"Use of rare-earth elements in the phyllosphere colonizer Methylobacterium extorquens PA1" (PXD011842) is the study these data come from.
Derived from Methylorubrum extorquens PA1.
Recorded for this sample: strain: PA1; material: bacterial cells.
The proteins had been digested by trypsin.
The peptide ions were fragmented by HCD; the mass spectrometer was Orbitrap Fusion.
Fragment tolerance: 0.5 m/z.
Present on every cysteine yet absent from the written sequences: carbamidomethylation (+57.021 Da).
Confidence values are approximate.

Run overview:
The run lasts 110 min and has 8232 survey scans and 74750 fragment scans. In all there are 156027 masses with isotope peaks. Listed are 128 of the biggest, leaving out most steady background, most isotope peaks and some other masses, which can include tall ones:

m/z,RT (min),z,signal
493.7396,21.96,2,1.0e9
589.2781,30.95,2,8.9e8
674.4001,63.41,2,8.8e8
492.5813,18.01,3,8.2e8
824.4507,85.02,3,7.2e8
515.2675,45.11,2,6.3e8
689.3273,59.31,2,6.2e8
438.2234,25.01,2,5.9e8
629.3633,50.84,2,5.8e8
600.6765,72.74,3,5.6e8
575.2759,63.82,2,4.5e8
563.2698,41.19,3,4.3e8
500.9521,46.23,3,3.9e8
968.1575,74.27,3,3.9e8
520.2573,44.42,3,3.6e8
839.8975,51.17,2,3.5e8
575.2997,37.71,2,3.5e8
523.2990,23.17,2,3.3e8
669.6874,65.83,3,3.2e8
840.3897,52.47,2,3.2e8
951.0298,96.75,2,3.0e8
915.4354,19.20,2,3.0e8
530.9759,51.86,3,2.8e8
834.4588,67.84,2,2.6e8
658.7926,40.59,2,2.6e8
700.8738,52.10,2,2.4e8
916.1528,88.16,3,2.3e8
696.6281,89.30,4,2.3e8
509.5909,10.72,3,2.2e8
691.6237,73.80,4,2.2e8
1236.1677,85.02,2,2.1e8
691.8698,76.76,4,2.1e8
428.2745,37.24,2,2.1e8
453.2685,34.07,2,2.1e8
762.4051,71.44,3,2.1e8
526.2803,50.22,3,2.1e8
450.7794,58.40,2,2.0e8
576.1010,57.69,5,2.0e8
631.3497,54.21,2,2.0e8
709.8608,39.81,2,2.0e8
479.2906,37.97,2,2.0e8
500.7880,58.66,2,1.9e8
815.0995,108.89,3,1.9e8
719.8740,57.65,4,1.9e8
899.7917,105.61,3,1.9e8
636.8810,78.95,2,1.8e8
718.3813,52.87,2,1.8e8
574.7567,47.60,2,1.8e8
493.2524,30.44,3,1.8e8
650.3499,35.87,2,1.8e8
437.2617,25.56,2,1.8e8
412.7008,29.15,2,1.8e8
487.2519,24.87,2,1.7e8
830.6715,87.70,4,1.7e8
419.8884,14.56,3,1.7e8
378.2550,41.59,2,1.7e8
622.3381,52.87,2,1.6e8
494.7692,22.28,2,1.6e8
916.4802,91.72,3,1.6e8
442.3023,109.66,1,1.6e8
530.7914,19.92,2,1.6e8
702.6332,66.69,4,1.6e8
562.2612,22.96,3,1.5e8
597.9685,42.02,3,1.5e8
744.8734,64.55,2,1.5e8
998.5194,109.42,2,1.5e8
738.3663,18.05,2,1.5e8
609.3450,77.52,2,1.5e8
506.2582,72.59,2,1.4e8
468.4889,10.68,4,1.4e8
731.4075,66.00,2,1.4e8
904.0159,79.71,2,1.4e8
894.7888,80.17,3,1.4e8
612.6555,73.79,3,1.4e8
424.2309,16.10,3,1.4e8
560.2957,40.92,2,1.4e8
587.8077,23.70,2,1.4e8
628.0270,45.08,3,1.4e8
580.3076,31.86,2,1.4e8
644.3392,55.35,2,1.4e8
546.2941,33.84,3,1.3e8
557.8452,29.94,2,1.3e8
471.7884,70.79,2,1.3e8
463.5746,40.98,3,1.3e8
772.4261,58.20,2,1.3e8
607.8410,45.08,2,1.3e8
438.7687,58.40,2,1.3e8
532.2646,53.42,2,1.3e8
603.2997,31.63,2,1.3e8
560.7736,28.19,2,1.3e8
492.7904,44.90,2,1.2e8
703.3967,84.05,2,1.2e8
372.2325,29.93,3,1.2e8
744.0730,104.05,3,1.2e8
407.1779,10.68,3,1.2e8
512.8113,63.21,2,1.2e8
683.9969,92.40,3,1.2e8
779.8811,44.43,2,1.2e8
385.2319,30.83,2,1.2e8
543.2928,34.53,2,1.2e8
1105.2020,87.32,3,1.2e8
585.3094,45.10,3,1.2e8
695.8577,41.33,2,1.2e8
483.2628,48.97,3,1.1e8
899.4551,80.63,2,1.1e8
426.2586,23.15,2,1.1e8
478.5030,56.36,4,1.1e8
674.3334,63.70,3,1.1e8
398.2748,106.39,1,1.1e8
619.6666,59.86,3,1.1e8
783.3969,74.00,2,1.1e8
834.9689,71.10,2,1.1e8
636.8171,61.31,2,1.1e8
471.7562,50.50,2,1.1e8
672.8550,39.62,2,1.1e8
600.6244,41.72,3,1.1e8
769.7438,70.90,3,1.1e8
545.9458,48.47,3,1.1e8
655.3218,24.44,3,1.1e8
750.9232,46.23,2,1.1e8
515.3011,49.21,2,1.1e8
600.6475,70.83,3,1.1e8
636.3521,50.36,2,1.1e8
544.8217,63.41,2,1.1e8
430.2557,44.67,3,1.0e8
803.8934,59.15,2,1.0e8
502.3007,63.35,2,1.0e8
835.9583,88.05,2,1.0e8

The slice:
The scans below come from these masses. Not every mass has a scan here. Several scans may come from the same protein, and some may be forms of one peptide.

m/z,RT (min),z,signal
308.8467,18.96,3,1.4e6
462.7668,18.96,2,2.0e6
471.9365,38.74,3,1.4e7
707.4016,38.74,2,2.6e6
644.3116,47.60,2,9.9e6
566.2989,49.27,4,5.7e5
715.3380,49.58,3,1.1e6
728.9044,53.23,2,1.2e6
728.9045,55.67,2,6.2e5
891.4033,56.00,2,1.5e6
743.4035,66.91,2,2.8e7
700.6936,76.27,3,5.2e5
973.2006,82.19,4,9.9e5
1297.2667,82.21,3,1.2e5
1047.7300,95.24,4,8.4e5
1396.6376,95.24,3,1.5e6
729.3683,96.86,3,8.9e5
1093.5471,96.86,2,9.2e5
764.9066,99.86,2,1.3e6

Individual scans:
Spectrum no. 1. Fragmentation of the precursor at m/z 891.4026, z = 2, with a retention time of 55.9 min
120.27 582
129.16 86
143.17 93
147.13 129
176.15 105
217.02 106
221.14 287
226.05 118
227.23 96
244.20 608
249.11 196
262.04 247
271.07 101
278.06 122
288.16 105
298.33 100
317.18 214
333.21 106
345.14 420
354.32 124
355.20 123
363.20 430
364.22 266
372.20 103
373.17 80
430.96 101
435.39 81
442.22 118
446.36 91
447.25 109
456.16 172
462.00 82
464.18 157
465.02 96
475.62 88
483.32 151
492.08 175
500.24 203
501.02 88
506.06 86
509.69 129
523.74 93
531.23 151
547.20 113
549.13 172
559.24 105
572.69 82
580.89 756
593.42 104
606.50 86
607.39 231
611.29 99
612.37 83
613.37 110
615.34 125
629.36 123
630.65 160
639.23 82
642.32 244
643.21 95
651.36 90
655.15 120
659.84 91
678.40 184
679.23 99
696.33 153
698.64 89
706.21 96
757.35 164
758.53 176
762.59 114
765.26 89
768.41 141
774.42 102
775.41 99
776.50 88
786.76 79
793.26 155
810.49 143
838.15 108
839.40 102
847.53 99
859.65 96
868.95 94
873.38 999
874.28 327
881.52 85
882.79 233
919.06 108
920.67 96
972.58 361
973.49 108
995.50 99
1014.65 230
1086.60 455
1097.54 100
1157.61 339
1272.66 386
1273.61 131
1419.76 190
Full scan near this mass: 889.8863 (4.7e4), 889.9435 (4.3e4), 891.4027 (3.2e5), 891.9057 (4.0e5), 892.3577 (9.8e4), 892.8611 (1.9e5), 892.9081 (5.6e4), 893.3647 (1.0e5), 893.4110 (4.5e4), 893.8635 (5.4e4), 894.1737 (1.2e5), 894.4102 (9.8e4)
Marked peaks: {"147.13": "y1 +K", "244.20": "y2 +P", "372.20": "y3 +Q", "500.24": "y4 +Q", "629.36": "y5 +E", "758.53": "y6 +E", "873.38": "y7 +D", "972.58": "y8 +V", "1086.60": "y9 +N", "1157.61": "y10 +A", "1272.66": "y11 +D", "1419.76": "y12 +F", "262.04": "b3 +GGF", "363.20": "b4 +T", "696.33": "b7 +FDA", "810.49": "b8 +N", "129.16": "y1-H2O", "354.32": "y3-H2O", "483.32": "y4-NH3", "345.14": "b4-H2O", "607.39": "b6-H2O", "678.40": "b7-H2O", "882.79": "precursor-H2O^2+", "120.27": "Imm-F", "679.23": "b7-H2O isotope", "874.28": "y7 isotope", "973.49": "y8 isotope", "1273.61": "y11 isotope"}
Likeliest peptide: GGFTFDANVDEEQQPK (prob. 0.99)
Protein: Cytochrome c oxidase subunit 2 (Mchl_3587, B7KVJ9, Methylorubrum extorquens)

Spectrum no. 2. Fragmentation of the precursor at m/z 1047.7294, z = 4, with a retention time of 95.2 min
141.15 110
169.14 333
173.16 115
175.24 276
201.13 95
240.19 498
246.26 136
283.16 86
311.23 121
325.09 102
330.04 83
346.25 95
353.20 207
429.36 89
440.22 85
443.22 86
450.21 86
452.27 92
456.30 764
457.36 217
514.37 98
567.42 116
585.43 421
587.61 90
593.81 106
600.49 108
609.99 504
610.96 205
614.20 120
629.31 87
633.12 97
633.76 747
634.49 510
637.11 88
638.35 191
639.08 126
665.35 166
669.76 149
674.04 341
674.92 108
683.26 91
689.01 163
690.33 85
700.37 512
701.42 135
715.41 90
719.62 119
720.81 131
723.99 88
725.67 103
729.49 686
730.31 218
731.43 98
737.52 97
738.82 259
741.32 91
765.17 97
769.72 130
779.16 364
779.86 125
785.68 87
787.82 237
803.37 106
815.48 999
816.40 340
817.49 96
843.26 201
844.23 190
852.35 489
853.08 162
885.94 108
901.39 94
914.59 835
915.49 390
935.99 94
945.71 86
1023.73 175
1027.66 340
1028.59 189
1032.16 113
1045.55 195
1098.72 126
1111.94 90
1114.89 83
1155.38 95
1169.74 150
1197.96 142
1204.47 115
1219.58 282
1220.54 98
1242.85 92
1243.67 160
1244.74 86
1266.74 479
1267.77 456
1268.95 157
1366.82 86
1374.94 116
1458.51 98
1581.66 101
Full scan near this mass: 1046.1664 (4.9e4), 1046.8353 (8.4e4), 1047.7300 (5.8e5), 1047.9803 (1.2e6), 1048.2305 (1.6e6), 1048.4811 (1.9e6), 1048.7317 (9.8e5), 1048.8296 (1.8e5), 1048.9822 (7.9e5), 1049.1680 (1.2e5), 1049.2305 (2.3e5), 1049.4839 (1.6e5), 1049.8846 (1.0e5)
Marked peaks: {"175.24": "y1 +R", "246.26": "y2 +A", "456.30": "y4 +PL", "585.43": "y5 +E", "700.37": "y6 +D", "815.48": "y7 +D", "914.59": "y8 +V", "1027.66": "y9 +L", "514.37": "y9^2+", "1098.72": "y10 +A", "1169.74": "y11 +A", "1266.74": "y12 +P", "609.99": "b11^2+", "638.35": "b12^2+ +G", "852.35": "b16^2+", "1032.16": "b19^2+ +PVY", "1111.94": "b20^2+ +C", "567.42": "y5-H2O", "457.36": "y4 isotope", "701.42": "y6 isotope", "816.40": "y7 isotope", "915.49": "y8 isotope", "1028.59": "y9 isotope", "1267.77": "y12 isotope"}
Likeliest peptide: MGCDWHGTSADGVTVEPVYCLGLCANAPAALVDDEPLAR (prob. 0.99)
Protein: Formate dehydrogenase subunit gamma (fdh2C, Q84FW3, Methylorubrum extorquens)

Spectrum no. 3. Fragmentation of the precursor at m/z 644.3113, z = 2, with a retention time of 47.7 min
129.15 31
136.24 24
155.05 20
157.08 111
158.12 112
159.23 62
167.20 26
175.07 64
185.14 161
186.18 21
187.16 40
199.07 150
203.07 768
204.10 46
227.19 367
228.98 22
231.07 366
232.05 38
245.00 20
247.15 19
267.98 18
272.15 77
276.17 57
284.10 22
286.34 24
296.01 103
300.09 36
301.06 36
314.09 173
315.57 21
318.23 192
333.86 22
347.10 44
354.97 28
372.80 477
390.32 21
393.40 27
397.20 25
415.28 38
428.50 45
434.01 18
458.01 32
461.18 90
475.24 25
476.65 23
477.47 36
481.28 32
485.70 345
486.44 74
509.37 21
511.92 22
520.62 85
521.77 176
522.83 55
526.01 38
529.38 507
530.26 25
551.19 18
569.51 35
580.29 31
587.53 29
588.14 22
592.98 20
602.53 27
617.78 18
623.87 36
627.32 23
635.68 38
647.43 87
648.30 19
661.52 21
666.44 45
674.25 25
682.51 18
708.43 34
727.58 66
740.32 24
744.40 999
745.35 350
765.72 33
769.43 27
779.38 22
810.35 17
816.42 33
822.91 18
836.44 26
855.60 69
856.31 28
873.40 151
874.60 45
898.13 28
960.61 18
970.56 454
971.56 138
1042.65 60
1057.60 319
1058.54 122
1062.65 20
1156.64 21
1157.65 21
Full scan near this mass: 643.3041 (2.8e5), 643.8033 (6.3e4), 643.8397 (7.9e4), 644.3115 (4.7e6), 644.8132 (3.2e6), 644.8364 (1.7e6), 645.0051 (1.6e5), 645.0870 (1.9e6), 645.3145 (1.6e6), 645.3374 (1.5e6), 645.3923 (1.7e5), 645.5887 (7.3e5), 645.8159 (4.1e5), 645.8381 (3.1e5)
Marked peaks: {"175.07": "y1 +R", "276.17": "y2 +T", "461.18": "y4 +NA", "647.43": "y5 +W", "744.40": "y6 +P", "372.80": "y6^2+", "873.40": "y7 +E", "970.56": "y8 +P", "485.70": "y8^2+", "1057.60": "y9 +S", "529.38": "y9^2+", "1156.64": "y10 +V", "231.07": "b2 +MV", "318.23": "b3 +S", "415.28": "b4 +P", "157.08": "y1-H2O", "158.12": "y1-NH3", "300.09": "b3-H2O", "397.20": "b4-H2O", "203.07": "a2", "648.30": "y5 isotope", "745.35": "y6 isotope", "971.56": "y8 isotope", "1058.54": "y9 isotope"}
Likeliest peptide: MVSPEPWNATR (prob. 0.99)
Protein: Formate dehydrogenase subunit gamma (fdh2C, Q84FW3, Methylorubrum extorquens)

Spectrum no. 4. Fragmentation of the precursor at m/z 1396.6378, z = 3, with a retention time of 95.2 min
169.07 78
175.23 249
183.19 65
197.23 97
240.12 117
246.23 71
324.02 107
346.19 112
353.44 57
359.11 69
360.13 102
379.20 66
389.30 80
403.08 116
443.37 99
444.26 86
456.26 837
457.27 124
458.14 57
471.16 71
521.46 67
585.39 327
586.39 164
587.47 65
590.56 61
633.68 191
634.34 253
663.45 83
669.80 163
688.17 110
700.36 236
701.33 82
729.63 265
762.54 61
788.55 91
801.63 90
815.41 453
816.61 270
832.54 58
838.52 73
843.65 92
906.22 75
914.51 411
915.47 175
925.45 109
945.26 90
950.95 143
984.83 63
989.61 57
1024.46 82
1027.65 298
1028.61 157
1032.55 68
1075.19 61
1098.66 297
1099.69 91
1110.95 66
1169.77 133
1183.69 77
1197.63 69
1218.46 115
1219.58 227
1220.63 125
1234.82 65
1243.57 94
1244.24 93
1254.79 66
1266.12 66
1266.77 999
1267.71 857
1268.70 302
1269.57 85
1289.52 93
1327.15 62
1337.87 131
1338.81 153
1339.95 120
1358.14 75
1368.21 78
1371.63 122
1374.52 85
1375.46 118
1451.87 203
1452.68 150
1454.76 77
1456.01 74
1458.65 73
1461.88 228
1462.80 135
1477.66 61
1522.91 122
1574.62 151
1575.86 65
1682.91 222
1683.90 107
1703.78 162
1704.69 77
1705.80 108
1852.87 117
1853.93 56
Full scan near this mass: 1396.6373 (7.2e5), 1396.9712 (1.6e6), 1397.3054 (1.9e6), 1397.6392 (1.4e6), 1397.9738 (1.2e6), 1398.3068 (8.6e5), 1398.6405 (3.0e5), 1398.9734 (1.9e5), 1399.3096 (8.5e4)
Same neutral mass as scan 2, in a different charge state and at about the same time. Recurring here: scan 2's y5, y6, y7, y8, y9, y10, y11 and y12.
Marked peaks: {"175.23": "y1 +R", "246.23": "y2 +A", "456.26": "y4 +PL", "585.39": "y5 +E", "700.36": "y6 +D", "815.41": "y7 +D", "914.51": "y8 +V", "1027.65": "y9 +L", "1098.66": "y10 +A", "1169.77": "y11 +A", "1266.77": "y12 +P", "1337.87": "y13 +A", "1451.87": "y14 +N", "1522.91": "y15 +A", "1682.91": "y16 +C", "1852.87": "y18 +GL", "1243.57": "y23^2+", "1218.46": "b11", "1374.52": "b13 +GV", "688.17": "b13^2+", "1574.62": "b15 +TV", "1703.78": "b16 +E", "1461.88": "b27^2+", "1458.65": "b14-NH3", "457.27": "y4 isotope", "586.39": "y5 isotope", "701.33": "y6 isotope", "816.61": "y7 isotope", "915.47": "y8 isotope", "1028.61": "y9 isotope", "1099.69": "y10 isotope", "1267.71": "y12 isotope", "1452.68": "y14 isotope", "1683.90": "y16 isotope", "1704.69": "b16 isotope"}
Likeliest peptide: MGCDWHGTSADGVTVEPVYCLGLCANAPAALVDDEPLAR (prob. 0.99)
Protein: Formate dehydrogenase subunit gamma (fdh2C, Q84FW3, Methylorubrum extorquens)

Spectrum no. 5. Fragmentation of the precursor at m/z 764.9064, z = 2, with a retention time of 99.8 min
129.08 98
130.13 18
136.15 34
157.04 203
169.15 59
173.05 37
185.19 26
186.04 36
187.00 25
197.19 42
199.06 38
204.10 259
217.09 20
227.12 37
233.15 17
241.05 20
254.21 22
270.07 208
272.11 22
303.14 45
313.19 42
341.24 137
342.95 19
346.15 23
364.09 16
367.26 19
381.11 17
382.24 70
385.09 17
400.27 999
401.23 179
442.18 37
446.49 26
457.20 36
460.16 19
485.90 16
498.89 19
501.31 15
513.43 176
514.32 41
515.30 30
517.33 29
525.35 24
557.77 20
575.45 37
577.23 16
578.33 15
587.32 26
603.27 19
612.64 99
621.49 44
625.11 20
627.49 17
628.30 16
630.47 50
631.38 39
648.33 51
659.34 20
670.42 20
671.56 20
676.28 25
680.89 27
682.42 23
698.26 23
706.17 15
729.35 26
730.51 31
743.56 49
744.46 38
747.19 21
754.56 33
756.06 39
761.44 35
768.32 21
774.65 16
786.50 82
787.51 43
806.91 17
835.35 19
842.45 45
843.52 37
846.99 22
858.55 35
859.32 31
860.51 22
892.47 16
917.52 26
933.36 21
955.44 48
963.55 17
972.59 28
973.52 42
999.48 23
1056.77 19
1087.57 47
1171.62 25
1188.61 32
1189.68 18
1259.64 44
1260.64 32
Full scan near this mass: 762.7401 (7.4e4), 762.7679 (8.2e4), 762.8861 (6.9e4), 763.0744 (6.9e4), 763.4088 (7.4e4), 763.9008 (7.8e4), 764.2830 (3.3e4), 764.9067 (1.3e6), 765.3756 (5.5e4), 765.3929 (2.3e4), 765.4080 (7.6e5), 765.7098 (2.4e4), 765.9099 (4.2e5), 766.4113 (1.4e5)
Marked peaks: {"204.10": "y2 +GK", "303.14": "y3 +V", "400.27": "y4 +P", "513.43": "y5 +I", "612.64": "y6 +V", "743.56": "y7 +M", "858.55": "y8 +D", "972.59": "y9 +N", "1087.57": "y10 +D", "1188.61": "y11 +T", "1259.64": "y12 +A", "157.04": "b1 +[Carbamyl]-L", "270.07": "b2 +L", "341.24": "b3 +A", "442.18": "b4 +T", "786.50": "b7 +DND", "917.52": "b8 +M", "186.04": "y2-H2O", "382.24": "y4-H2O", "955.44": "y9-NH3", "1171.62": "y11-NH3", "768.32": "b7-H2O", "999.48": "b9-NH3", "313.19": "a3", "129.08": "a1 or y1-H2O", "401.23": "y4 isotope", "514.32": "y5 isotope", "787.51": "b7 isotope", "1189.68": "y11 isotope", "1260.64": "y12 isotope"}
Likeliest peptide: [Carbamyl]-LLATDNDMVIPVGK (prob. 0.90)
Protein: Cytochrome c oxidase subunit 2 (Mchl_3587, B7KVJ9, Methylorubrum extorquens)

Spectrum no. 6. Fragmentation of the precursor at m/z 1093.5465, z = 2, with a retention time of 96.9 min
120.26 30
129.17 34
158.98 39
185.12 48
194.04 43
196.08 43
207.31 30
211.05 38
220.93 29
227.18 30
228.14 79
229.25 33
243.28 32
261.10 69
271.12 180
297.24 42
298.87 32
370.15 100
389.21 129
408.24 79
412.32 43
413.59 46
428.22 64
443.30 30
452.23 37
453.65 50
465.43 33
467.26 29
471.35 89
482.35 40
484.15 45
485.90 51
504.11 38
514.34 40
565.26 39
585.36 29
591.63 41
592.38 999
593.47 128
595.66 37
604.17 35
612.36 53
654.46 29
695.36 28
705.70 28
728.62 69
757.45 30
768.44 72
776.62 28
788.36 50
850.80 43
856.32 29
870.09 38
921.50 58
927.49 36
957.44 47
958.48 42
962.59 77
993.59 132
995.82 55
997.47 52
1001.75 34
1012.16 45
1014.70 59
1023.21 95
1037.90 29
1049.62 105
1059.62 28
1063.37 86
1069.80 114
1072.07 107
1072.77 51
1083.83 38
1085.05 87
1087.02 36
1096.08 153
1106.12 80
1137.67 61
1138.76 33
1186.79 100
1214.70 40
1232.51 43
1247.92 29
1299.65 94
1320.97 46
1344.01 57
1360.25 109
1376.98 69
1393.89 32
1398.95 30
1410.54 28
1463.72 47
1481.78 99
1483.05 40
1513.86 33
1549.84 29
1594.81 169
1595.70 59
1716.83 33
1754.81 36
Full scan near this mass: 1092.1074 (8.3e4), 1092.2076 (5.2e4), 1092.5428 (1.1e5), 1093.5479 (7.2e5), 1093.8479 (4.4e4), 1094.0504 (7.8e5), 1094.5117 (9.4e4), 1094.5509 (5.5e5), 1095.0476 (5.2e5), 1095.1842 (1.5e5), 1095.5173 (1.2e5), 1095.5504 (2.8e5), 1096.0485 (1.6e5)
Marked peaks: {"261.10": "y3 +GGK", "408.24": "y4 +F", "592.38": "y6 +PS", "776.62": "y8 +AI", "962.59": "y9 +W", "1049.62": "y10 +S", "1186.79": "y11 +H", "1299.65": "y12 +I", "1398.95": "y13 +V", "1513.86": "y14 +D", "757.45": "y14^2+", "271.12": "b2 +[Carbamyl]-VQ", "370.15": "b3 +V", "471.35": "b4 +T", "788.36": "b7 +SDD", "1137.67": "b10 +VIH", "1481.78": "b13 +SWA", "1594.81": "b14 +I", "129.17": "y1-H2O", "1463.72": "b13-H2O", "443.30": "a4", "120.26": "Imm-F", "593.47": "y6 isotope", "1138.76": "b10 isotope", "1595.70": "b14 isotope"}
Likeliest peptide: [Carbamyl]-VQVTSDDVIHSWAIPSFGGK (prob. 0.90)
Protein: Cytochrome c oxidase subunit 2 (Mchl_3587, B7KVJ9, Methylorubrum extorquens)

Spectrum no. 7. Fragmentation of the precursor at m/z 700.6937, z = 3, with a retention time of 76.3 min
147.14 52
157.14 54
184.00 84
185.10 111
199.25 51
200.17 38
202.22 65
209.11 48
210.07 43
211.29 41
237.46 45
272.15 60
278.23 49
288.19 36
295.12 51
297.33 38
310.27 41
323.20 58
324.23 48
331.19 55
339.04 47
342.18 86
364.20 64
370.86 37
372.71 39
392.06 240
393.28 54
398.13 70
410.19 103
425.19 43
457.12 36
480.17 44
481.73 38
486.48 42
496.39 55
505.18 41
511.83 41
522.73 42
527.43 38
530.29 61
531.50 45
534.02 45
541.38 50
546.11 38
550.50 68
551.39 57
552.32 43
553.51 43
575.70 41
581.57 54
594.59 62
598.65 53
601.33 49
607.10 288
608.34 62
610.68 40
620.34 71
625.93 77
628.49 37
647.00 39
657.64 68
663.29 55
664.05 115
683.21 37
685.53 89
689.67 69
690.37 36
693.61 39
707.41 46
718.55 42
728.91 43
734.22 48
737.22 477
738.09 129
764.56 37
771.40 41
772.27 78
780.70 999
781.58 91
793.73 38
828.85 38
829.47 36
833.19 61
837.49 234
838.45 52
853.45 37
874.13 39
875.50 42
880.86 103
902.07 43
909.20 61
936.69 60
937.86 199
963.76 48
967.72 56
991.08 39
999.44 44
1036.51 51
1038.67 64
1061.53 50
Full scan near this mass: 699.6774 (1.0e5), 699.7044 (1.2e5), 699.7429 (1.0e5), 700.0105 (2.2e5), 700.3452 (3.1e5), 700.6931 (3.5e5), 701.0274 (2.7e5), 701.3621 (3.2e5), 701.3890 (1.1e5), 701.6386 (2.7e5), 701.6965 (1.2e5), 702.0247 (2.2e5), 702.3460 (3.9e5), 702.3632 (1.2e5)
Marked peaks: {"272.15": "y2 +PR", "607.10": "y11^2+", "737.22": "y13^2+ +FL", "880.86": "y16^2+ +SLS", "937.86": "y18^2+ +GG", "410.19": "b5-H2O", "780.70": "y14^2+ or b16^2+"}
Likeliest peptide: EPGGSLSFLGGGQWADRLPR (prob. 0.99)
Protein: uncharacterized ABC-transporter auxiliary component (TK0001_5317, A0A2N9AX56, Methylorubrum extorquens)

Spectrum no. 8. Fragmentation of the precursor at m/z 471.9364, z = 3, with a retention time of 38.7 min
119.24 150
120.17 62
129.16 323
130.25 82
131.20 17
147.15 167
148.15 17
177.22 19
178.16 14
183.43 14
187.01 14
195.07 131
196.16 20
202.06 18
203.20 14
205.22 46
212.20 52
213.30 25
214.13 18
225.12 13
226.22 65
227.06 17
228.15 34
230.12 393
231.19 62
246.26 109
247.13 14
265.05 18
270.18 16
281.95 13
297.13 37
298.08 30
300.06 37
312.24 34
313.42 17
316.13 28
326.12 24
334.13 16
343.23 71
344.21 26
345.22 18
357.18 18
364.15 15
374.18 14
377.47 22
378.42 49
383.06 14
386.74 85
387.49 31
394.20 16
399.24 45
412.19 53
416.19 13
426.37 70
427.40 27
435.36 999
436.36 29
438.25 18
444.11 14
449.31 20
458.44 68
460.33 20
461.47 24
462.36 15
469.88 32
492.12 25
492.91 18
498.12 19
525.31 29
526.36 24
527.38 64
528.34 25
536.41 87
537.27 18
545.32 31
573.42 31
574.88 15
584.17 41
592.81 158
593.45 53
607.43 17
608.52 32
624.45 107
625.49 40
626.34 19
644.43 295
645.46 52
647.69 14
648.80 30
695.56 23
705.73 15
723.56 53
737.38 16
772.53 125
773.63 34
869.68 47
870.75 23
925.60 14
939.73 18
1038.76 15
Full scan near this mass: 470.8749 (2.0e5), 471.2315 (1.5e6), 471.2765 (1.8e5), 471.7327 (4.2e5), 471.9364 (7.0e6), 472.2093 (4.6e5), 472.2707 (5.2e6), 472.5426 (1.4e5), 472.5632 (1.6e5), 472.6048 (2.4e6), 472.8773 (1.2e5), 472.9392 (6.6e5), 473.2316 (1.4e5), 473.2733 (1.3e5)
Marked peaks: {"147.15": "y1 +K", "246.26": "y2 +V", "458.44": "y4 +LV", "573.42": "y5 +D", "644.43": "y6 +A", "772.53": "y7 +K", "386.74": "y7^2+", "869.68": "y8 +P", "435.36": "y8^2+", "536.41": "y10^2+ +SD", "592.81": "y11^2+ +L", "230.12": "b2 +TQ", "343.23": "b3 +L", "545.32": "b5 +SD", "129.16": "y1-H2O", "228.15": "y2-H2O", "212.20": "b2-H2O", "645.46": "y6 isotope", "773.63": "y7 isotope", "870.75": "y8 isotope"}
Likeliest peptide: TQLSDPKADLVVK (prob. 0.99)
Protein: Cytochrome c oxidase subunit 2 (Mchl_3587, B7KVJ9, Methylorubrum extorquens)

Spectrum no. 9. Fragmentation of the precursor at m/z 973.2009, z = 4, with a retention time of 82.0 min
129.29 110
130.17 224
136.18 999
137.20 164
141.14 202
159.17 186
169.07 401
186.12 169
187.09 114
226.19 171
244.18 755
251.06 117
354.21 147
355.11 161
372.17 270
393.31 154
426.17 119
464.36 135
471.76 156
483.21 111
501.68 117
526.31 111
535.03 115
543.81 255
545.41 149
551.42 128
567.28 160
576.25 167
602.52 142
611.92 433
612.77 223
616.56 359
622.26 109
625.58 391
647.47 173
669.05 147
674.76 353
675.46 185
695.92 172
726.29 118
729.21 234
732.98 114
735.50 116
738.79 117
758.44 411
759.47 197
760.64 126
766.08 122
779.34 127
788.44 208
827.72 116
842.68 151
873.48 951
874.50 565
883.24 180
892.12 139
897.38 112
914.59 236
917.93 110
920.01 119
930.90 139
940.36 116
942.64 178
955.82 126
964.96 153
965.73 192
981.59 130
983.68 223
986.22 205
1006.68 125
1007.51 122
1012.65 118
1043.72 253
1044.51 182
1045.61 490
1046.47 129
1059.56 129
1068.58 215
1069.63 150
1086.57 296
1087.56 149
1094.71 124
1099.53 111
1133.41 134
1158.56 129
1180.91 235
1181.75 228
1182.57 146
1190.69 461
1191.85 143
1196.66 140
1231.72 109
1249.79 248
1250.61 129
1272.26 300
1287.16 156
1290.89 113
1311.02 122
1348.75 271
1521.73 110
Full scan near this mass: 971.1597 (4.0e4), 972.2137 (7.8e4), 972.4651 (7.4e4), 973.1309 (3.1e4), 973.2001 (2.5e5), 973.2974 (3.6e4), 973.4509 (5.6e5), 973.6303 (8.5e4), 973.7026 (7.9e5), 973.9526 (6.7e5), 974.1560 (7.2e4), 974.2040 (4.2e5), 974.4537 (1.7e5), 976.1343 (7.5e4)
Relative to scan 1, the neutral mass is about 2107.98 Da heavier. Recurring here: scan 1's y2, y3, y6 and y7.
Marked peaks: {"244.18": "y2 +PK", "372.17": "y3 +Q", "758.44": "y6 +EEQ", "873.48": "y7 +D", "955.82": "y17^2+", "393.31": "b4", "464.36": "b5 +A", "625.58": "b10^2+", "1348.75": "b11 +V", "674.76": "b11^2+", "130.17": "y1-NH3", "226.19": "y2-H2O", "543.81": "b9^2+ or y9^2+", "1068.58": "b9-H2O or y9-H2O", "1086.57": "y9 or b9", "136.18": "Imm-Y", "159.17": "Imm-W", "759.47": "y6 isotope", "874.50": "y7 isotope"}
Likeliest peptide: VVGHAWYWSYVYPAEGDKGGFTFDANVDEEQQPK (prob. 0.90)
Protein: Cytochrome c oxidase subunit 2 (Mchl_3587, B7KVJ9, Methylorubrum extorquens)

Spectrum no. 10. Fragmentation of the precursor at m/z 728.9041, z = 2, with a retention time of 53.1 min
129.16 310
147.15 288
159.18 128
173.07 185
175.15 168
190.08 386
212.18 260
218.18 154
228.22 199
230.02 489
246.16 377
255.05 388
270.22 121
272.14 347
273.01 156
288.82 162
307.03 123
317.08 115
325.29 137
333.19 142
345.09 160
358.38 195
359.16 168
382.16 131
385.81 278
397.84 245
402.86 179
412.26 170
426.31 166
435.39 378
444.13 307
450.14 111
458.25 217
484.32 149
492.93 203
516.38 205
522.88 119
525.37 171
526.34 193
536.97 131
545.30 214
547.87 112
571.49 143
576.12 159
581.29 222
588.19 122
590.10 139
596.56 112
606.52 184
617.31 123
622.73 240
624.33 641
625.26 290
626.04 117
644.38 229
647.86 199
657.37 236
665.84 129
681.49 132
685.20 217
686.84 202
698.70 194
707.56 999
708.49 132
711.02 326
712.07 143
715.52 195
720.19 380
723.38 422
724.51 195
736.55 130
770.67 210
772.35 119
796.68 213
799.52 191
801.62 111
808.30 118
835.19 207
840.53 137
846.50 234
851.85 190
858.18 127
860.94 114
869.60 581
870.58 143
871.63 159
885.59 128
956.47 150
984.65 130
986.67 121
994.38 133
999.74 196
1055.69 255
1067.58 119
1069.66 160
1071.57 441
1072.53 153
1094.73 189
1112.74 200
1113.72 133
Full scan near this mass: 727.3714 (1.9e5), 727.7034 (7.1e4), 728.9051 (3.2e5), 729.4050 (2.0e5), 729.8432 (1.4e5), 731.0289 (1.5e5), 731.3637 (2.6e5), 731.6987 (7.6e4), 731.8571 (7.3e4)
Compared with scan 8, the neutral mass is about 43.01 Da heavier. The peaks in common include scan 8's y1, y2, y4, y6, y8 and y8^2+. Moved by the same mass: that scan's b5 to 588.19.
Marked peaks: {"147.15": "y1 +K", "246.16": "y2 +V", "345.09": "y3 +V", "458.25": "y4 +L", "644.38": "y6 +AD", "869.60": "y8 +PK", "435.39": "y8^2+", "984.65": "y9 +D", "492.93": "y9^2+", "1071.57": "y10 +S", "588.19": "b5", "685.20": "b6 +P", "129.16": "y1-H2O", "255.05": "b2-H2O", "720.19": "precursor-H2O^2+", "870.58": "y8 isotope", "1072.53": "y10 isotope"}
Likeliest peptide: [Carbamyl]-TQLSDPKADLVVK (prob. 0.90)
Protein: Cytochrome c oxidase subunit 2 (Mchl_3587, B7KVJ9, Methylorubrum extorquens)

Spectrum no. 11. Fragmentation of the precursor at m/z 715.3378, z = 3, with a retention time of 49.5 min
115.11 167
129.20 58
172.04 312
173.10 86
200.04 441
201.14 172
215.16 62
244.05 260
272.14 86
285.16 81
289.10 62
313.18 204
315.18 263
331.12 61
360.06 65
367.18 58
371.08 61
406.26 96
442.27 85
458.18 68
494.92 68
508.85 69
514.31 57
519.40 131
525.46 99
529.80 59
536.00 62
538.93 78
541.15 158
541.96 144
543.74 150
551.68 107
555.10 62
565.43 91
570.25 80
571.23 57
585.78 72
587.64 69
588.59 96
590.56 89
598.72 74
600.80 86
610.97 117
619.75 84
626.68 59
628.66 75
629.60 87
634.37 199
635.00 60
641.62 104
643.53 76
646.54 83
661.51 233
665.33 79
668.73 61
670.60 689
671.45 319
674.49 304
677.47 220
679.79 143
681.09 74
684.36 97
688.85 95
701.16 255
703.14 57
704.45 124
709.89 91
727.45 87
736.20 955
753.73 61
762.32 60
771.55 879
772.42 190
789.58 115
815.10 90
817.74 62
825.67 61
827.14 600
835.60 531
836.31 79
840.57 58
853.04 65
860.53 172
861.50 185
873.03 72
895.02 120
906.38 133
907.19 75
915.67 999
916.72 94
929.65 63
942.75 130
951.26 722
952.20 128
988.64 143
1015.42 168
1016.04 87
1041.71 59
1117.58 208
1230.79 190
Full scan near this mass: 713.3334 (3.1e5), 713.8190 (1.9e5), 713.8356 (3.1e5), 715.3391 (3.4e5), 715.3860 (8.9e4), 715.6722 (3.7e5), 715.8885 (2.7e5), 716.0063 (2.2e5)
Marked peaks: {"674.49": "y6", "406.26": "y7^2+ +H", "541.15": "y9^2+ +RL", "598.72": "y10^2+ +D", "670.60": "y12^2+ +GS", "771.55": "y14^2+ +AM", "835.60": "y15^2+ +Q", "915.67": "y16^2+ +C", "951.26": "y17^2+ +A", "1015.42": "y18^2+ +E", "115.11": "b1 +[Carbamyl]-A", "315.18": "b3 +EA", "244.05": "b2 or y2-H2O", "610.97": "b11^2+ or y16^3+", "736.20": "y13^2+ or b13^2+"}
Likeliest peptide: [Carbamyl]-AEACQAMGSDRLHGEILSR (prob. 0.85)
Protein: Formate dehydrogenase subunit gamma (fdh2C, Q84FW3, Methylorubrum extorquens)

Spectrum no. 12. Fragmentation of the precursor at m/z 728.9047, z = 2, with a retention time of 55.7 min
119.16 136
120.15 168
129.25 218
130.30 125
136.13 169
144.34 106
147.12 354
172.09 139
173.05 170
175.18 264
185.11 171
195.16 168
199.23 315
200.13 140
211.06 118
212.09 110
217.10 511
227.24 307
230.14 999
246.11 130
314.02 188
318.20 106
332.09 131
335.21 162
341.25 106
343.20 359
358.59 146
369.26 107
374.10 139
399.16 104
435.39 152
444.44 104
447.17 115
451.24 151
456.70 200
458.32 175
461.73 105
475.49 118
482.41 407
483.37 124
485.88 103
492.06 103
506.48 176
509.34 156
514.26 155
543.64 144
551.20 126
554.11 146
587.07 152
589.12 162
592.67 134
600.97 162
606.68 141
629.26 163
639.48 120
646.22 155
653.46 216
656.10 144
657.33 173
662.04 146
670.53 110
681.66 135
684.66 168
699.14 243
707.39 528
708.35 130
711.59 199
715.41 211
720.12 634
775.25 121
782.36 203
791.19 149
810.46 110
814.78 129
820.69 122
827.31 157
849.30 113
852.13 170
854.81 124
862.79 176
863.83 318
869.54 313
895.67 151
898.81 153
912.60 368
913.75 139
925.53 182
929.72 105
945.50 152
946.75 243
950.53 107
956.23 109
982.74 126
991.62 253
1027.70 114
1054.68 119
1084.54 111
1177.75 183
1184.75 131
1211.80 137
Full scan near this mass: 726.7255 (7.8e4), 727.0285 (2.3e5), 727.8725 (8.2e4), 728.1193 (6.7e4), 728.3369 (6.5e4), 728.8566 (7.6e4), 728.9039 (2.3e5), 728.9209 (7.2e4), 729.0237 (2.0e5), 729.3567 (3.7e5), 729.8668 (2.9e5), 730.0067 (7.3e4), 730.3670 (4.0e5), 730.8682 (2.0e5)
The same precursor as scan 10, but 3 min later. A modification may sit on another residue here, which would move the fragments between the two sites. The peaks in common include that scan's y1, y2 and y4.
Marked peaks: {"147.12": "y1 +K", "246.11": "y2 +V", "458.32": "y4 +LV", "912.60": "y8", "1027.70": "y9 +D", "230.14": "b2 +TQ", "343.20": "b3 +L", "1211.80": "b11", "720.12": "precursor-H2O^2+", "913.75": "y8 isotope"}
Likeliest peptide: TQLSDPK[Carbamyl]ADLVVK (prob. 0.90)
Protein: Cytochrome c oxidase subunit 2 (Mchl_3587, B7KVJ9, Methylorubrum extorquens)

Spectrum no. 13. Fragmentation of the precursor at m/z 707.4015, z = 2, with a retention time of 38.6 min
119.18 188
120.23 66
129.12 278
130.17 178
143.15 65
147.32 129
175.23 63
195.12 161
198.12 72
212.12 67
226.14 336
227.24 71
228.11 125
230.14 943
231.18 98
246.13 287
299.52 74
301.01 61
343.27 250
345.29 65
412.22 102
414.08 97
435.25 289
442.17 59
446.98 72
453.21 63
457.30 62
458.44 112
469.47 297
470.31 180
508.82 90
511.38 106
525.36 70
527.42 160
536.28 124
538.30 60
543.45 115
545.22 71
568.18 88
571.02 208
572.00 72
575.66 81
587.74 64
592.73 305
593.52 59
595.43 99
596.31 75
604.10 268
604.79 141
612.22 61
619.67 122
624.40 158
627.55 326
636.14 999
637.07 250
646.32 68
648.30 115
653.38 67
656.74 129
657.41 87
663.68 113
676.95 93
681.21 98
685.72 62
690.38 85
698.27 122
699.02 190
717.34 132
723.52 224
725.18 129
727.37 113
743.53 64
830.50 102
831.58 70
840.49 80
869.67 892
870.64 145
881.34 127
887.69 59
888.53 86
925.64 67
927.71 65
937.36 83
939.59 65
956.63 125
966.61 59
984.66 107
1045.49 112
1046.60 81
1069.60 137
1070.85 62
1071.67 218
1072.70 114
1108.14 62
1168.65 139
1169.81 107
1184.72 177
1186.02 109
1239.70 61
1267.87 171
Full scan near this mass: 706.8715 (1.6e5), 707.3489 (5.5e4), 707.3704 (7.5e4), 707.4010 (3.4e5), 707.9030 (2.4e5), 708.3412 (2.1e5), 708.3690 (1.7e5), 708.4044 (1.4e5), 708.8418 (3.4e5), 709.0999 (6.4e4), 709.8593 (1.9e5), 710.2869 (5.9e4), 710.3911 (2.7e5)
Same neutral mass as scan 8, in a different charge state and at about the same time. The peaks in common include that scan's b2, b3, b5, y2, y4, y8 and y11^2+.
Marked peaks: {"246.13": "y2 +VK", "345.29": "y3 +V", "458.44": "y4 +L", "869.67": "y8", "984.66": "y9 +D", "1071.67": "y10 +S", "1184.72": "y11 +L", "592.73": "y11^2+", "230.14": "b2 +TQ", "343.27": "b3 +L", "545.22": "b5 +SD", "956.63": "b9", "1069.60": "b10 +L", "1168.65": "b11 +V", "1267.87": "b12 +V", "129.12": "y1-H2O", "966.61": "y9-H2O", "212.12": "b2-H2O", "412.22": "b4-H2O", "624.40": "b6-H2O", "939.59": "b9-NH3", "1239.70": "a12", "870.64": "y8 isotope", "1072.70": "y10 isotope", "1169.81": "b11 isotope"}
Likeliest peptide: TQLSDPKADLVVK (prob. 0.99)
Protein: Cytochrome c oxidase subunit 2 (Mchl_3587, B7KVJ9, Methylorubrum extorquens)

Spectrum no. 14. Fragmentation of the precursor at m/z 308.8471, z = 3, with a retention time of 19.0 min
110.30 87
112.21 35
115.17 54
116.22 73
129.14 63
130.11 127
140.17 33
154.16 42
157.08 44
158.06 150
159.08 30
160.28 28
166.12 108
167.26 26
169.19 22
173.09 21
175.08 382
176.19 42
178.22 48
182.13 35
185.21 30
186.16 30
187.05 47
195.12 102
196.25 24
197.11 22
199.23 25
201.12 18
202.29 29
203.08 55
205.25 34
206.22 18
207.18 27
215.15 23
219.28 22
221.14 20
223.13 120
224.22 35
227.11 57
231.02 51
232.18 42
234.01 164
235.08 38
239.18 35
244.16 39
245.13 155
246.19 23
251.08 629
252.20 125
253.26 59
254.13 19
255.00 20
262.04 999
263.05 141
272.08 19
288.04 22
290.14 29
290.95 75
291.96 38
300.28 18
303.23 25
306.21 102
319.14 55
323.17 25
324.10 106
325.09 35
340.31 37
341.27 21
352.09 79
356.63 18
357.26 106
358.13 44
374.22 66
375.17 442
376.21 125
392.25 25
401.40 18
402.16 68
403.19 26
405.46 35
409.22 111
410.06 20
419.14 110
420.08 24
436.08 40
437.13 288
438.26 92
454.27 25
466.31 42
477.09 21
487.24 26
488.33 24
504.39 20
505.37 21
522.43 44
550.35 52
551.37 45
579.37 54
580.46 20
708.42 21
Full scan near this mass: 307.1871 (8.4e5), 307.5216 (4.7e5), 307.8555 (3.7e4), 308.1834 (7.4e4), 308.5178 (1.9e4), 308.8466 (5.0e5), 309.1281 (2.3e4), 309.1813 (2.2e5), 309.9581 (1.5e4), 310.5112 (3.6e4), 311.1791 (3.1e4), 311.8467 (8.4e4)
Marked peaks: {"175.08": "y1 +R", "262.04": "y2 +S", "375.17": "y3 +L", "251.08": "b2 +LH", "437.13": "b4 +GE", "158.06": "y1-NH3", "357.26": "y3-H2O", "419.14": "b4-H2O", "223.13": "a2", "245.13": "y4^2+ or y2-NH3", "376.21": "y3 isotope", "420.08": "b4-H2O isotope", "438.26": "b4 isotope"}
Likeliest peptide: LHGEILSR (prob. 0.99)
Protein: Formate dehydrogenase subunit gamma (fdh2C, Q84FW3, Methylorubrum extorquens)

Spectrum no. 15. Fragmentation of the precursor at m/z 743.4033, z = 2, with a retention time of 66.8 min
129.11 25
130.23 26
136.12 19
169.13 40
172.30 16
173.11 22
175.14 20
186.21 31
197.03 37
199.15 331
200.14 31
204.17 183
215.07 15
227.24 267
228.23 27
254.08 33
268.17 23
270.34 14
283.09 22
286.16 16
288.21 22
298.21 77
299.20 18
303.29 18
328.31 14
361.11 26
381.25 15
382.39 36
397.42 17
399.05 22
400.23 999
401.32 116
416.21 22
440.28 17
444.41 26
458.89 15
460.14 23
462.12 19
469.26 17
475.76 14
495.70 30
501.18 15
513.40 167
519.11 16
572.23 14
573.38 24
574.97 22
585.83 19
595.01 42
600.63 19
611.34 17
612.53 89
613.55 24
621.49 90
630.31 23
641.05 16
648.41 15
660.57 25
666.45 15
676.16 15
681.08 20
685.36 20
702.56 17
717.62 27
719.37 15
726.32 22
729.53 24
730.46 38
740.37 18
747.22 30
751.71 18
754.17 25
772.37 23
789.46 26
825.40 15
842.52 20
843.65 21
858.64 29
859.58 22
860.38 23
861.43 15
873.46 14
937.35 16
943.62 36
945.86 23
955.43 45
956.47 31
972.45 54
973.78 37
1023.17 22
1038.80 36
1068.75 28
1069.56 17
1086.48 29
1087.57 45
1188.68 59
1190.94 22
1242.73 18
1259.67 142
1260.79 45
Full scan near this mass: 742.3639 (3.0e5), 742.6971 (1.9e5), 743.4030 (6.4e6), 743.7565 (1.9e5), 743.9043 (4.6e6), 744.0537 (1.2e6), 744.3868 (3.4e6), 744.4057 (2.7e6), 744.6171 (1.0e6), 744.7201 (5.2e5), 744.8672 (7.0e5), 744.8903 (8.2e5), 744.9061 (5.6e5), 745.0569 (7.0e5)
Compared with scan 5, the neutral mass is about 43.01 Da lighter. The peaks in common include that scan's y2, y4, y5, y6, y8, y10, y11 and y12. Shifted by that mass: scan 5's b2 to 227.24, b3 to 298.21.
Marked peaks: {"204.17": "y2 +GK", "400.23": "y4 +PV", "513.40": "y5 +I", "612.53": "y6 +V", "858.64": "y8 +DM", "1087.57": "y10 +DN", "1188.68": "y11 +T", "1259.67": "y12 +A", "630.31": "y12^2+", "227.24": "b2 +LL", "298.21": "b3 +A", "129.11": "y1-H2O", "186.21": "y2-H2O", "621.49": "y12-H2O^2+", "726.32": "b7-NH3", "199.15": "a2", "401.32": "y4 isotope", "613.55": "y6 isotope", "1260.79": "y12 isotope"}
Likeliest peptide: LLATDNDMVIPVGK (prob. 0.99)
Protein: Cytochrome c oxidase subunit 2 (Mchl_3587, B7KVJ9, Methylorubrum extorquens)

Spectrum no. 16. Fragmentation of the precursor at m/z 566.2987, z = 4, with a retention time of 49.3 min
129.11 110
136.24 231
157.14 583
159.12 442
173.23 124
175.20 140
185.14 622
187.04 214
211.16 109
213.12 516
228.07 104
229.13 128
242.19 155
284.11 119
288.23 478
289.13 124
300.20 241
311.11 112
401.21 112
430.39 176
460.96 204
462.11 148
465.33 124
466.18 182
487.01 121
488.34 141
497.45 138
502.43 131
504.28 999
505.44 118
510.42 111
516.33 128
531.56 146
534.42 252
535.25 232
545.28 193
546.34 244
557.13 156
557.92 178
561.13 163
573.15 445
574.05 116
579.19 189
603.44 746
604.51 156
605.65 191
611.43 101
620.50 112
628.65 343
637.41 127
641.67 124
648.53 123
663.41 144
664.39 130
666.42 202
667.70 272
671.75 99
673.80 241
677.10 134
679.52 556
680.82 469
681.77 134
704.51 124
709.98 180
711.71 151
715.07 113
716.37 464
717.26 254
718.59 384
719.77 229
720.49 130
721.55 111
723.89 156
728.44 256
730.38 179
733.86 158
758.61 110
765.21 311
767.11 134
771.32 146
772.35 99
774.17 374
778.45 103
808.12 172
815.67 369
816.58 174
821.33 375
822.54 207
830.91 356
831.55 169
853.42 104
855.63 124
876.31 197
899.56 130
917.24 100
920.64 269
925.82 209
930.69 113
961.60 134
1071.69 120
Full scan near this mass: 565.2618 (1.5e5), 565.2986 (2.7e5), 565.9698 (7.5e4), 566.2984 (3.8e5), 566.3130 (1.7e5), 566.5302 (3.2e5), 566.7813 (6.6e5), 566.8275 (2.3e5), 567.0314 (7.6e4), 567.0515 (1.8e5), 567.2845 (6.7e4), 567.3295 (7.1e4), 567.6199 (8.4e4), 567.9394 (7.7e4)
Marked peaks: {"175.20": "y1 +R", "288.23": "y2 +I", "504.28": "y4 +SE", "603.44": "y5 +V", "716.37": "y6 +L", "917.24": "y16^2+", "187.04": "b2 +SV", "430.39": "b4 +SR", "628.65": "b12^2+", "709.98": "b13^2+ +Y", "774.17": "b14^2+ +Q", "830.91": "b15^2+ +L", "157.14": "y1-H2O", "159.12": "a2", "136.24": "Imm-Y", "505.44": "y4 isotope", "604.51": "y5 isotope", "717.26": "y6 isotope"}
Likeliest peptide: SVSRPSDKVPSDYQLVSEIR (prob. 0.99)
Protein: uncharacterized ABC-transporter auxiliary component (TK0001_5317, A0A2N9AX56, Methylorubrum extorquens)

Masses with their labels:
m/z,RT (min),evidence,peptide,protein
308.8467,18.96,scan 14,LHGEILSR,fdh2C
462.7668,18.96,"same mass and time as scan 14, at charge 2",LHGEILSR,fdh2C
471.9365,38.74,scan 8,TQLSDPKADLVVK,Cytochrome c oxidase subunit 2 (B7KVJ9)
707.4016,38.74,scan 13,TQLSDPKADLVVK,Cytochrome c oxidase subunit 2 (B7KVJ9)
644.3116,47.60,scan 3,MVSPEPWNATR,fdh2C
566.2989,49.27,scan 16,SVSRPSDKVPSDYQLVSEIR,uncharacterized ABC-transporter auxiliary component (A0A2N9AX56)
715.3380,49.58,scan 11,[Carbamyl]-AEACQAMGSDRLHGEILSR,fdh2C
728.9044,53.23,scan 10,[Carbamyl]-TQLSDPKADLVVK,Cytochrome c oxidase subunit 2 (B7KVJ9)
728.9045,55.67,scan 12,TQLSDPK[Carbamyl]ADLVVK,Cytochrome c oxidase subunit 2 (B7KVJ9)
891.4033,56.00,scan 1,GGFTFDANVDEEQQPK,Cytochrome c oxidase subunit 2 (B7KVJ9)
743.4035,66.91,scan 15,LLATDNDMVIPVGK,Cytochrome c oxidase subunit 2 (B7KVJ9)
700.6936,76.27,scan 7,EPGGSLSFLGGGQWADRLPR,uncharacterized ABC-transporter auxiliary component (A0A2N9AX56)
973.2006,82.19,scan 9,VVGHAWYWSYVYPAEGDKGGFTFDANVDEEQQPK,Cytochrome c oxidase subunit 2 (B7KVJ9)
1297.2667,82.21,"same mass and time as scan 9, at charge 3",VVGHAWYWSYVYPAEGDKGGFTFDANVDEEQQPK,Cytochrome c oxidase subunit 2 (B7KVJ9)
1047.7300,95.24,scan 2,MGCDWHGTSADGVTVEPVYCLGLCANAPAALVDDEPLAR,fdh2C
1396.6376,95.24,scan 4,MGCDWHGTSADGVTVEPVYCLGLCANAPAALVDDEPLAR,fdh2C
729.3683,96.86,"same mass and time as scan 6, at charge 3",[Carbamyl]-VQVTSDDVIHSWAIPSFGGK,Cytochrome c oxidase subunit 2 (B7KVJ9)
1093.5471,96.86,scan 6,[Carbamyl]-VQVTSDDVIHSWAIPSFGGK,Cytochrome c oxidase subunit 2 (B7KVJ9)
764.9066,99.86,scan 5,[Carbamyl]-LLATDNDMVIPVGK,Cytochrome c oxidase subunit 2 (B7KVJ9)

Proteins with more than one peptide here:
- Scans 1, 5, 6, 8, 9, 10, 12, 13 and 15: 5 peptides of Cytochrome c oxidase subunit 2 (Mchl_3587, B7KVJ9, Methylorubrum extorquens). These scans cover residues 124-184 and 188-207 of its 279 residues.
- Scans 2, 3, 4, 11 and 14: 4 peptides of Formate dehydrogenase subunit gamma (fdh2C, Q84FW3, Methylorubrum extorquens). These scans cover residues 1-11 and 85-142 of its 157 residues.
- Scans 7 and 16: 2 peptides of uncharacterized ABC-transporter auxiliary component (TK0001_5317, A0A2N9AX56, Methylorubrum extorquens). These scans cover residues 102-121 and 139-158 of its 228 residues.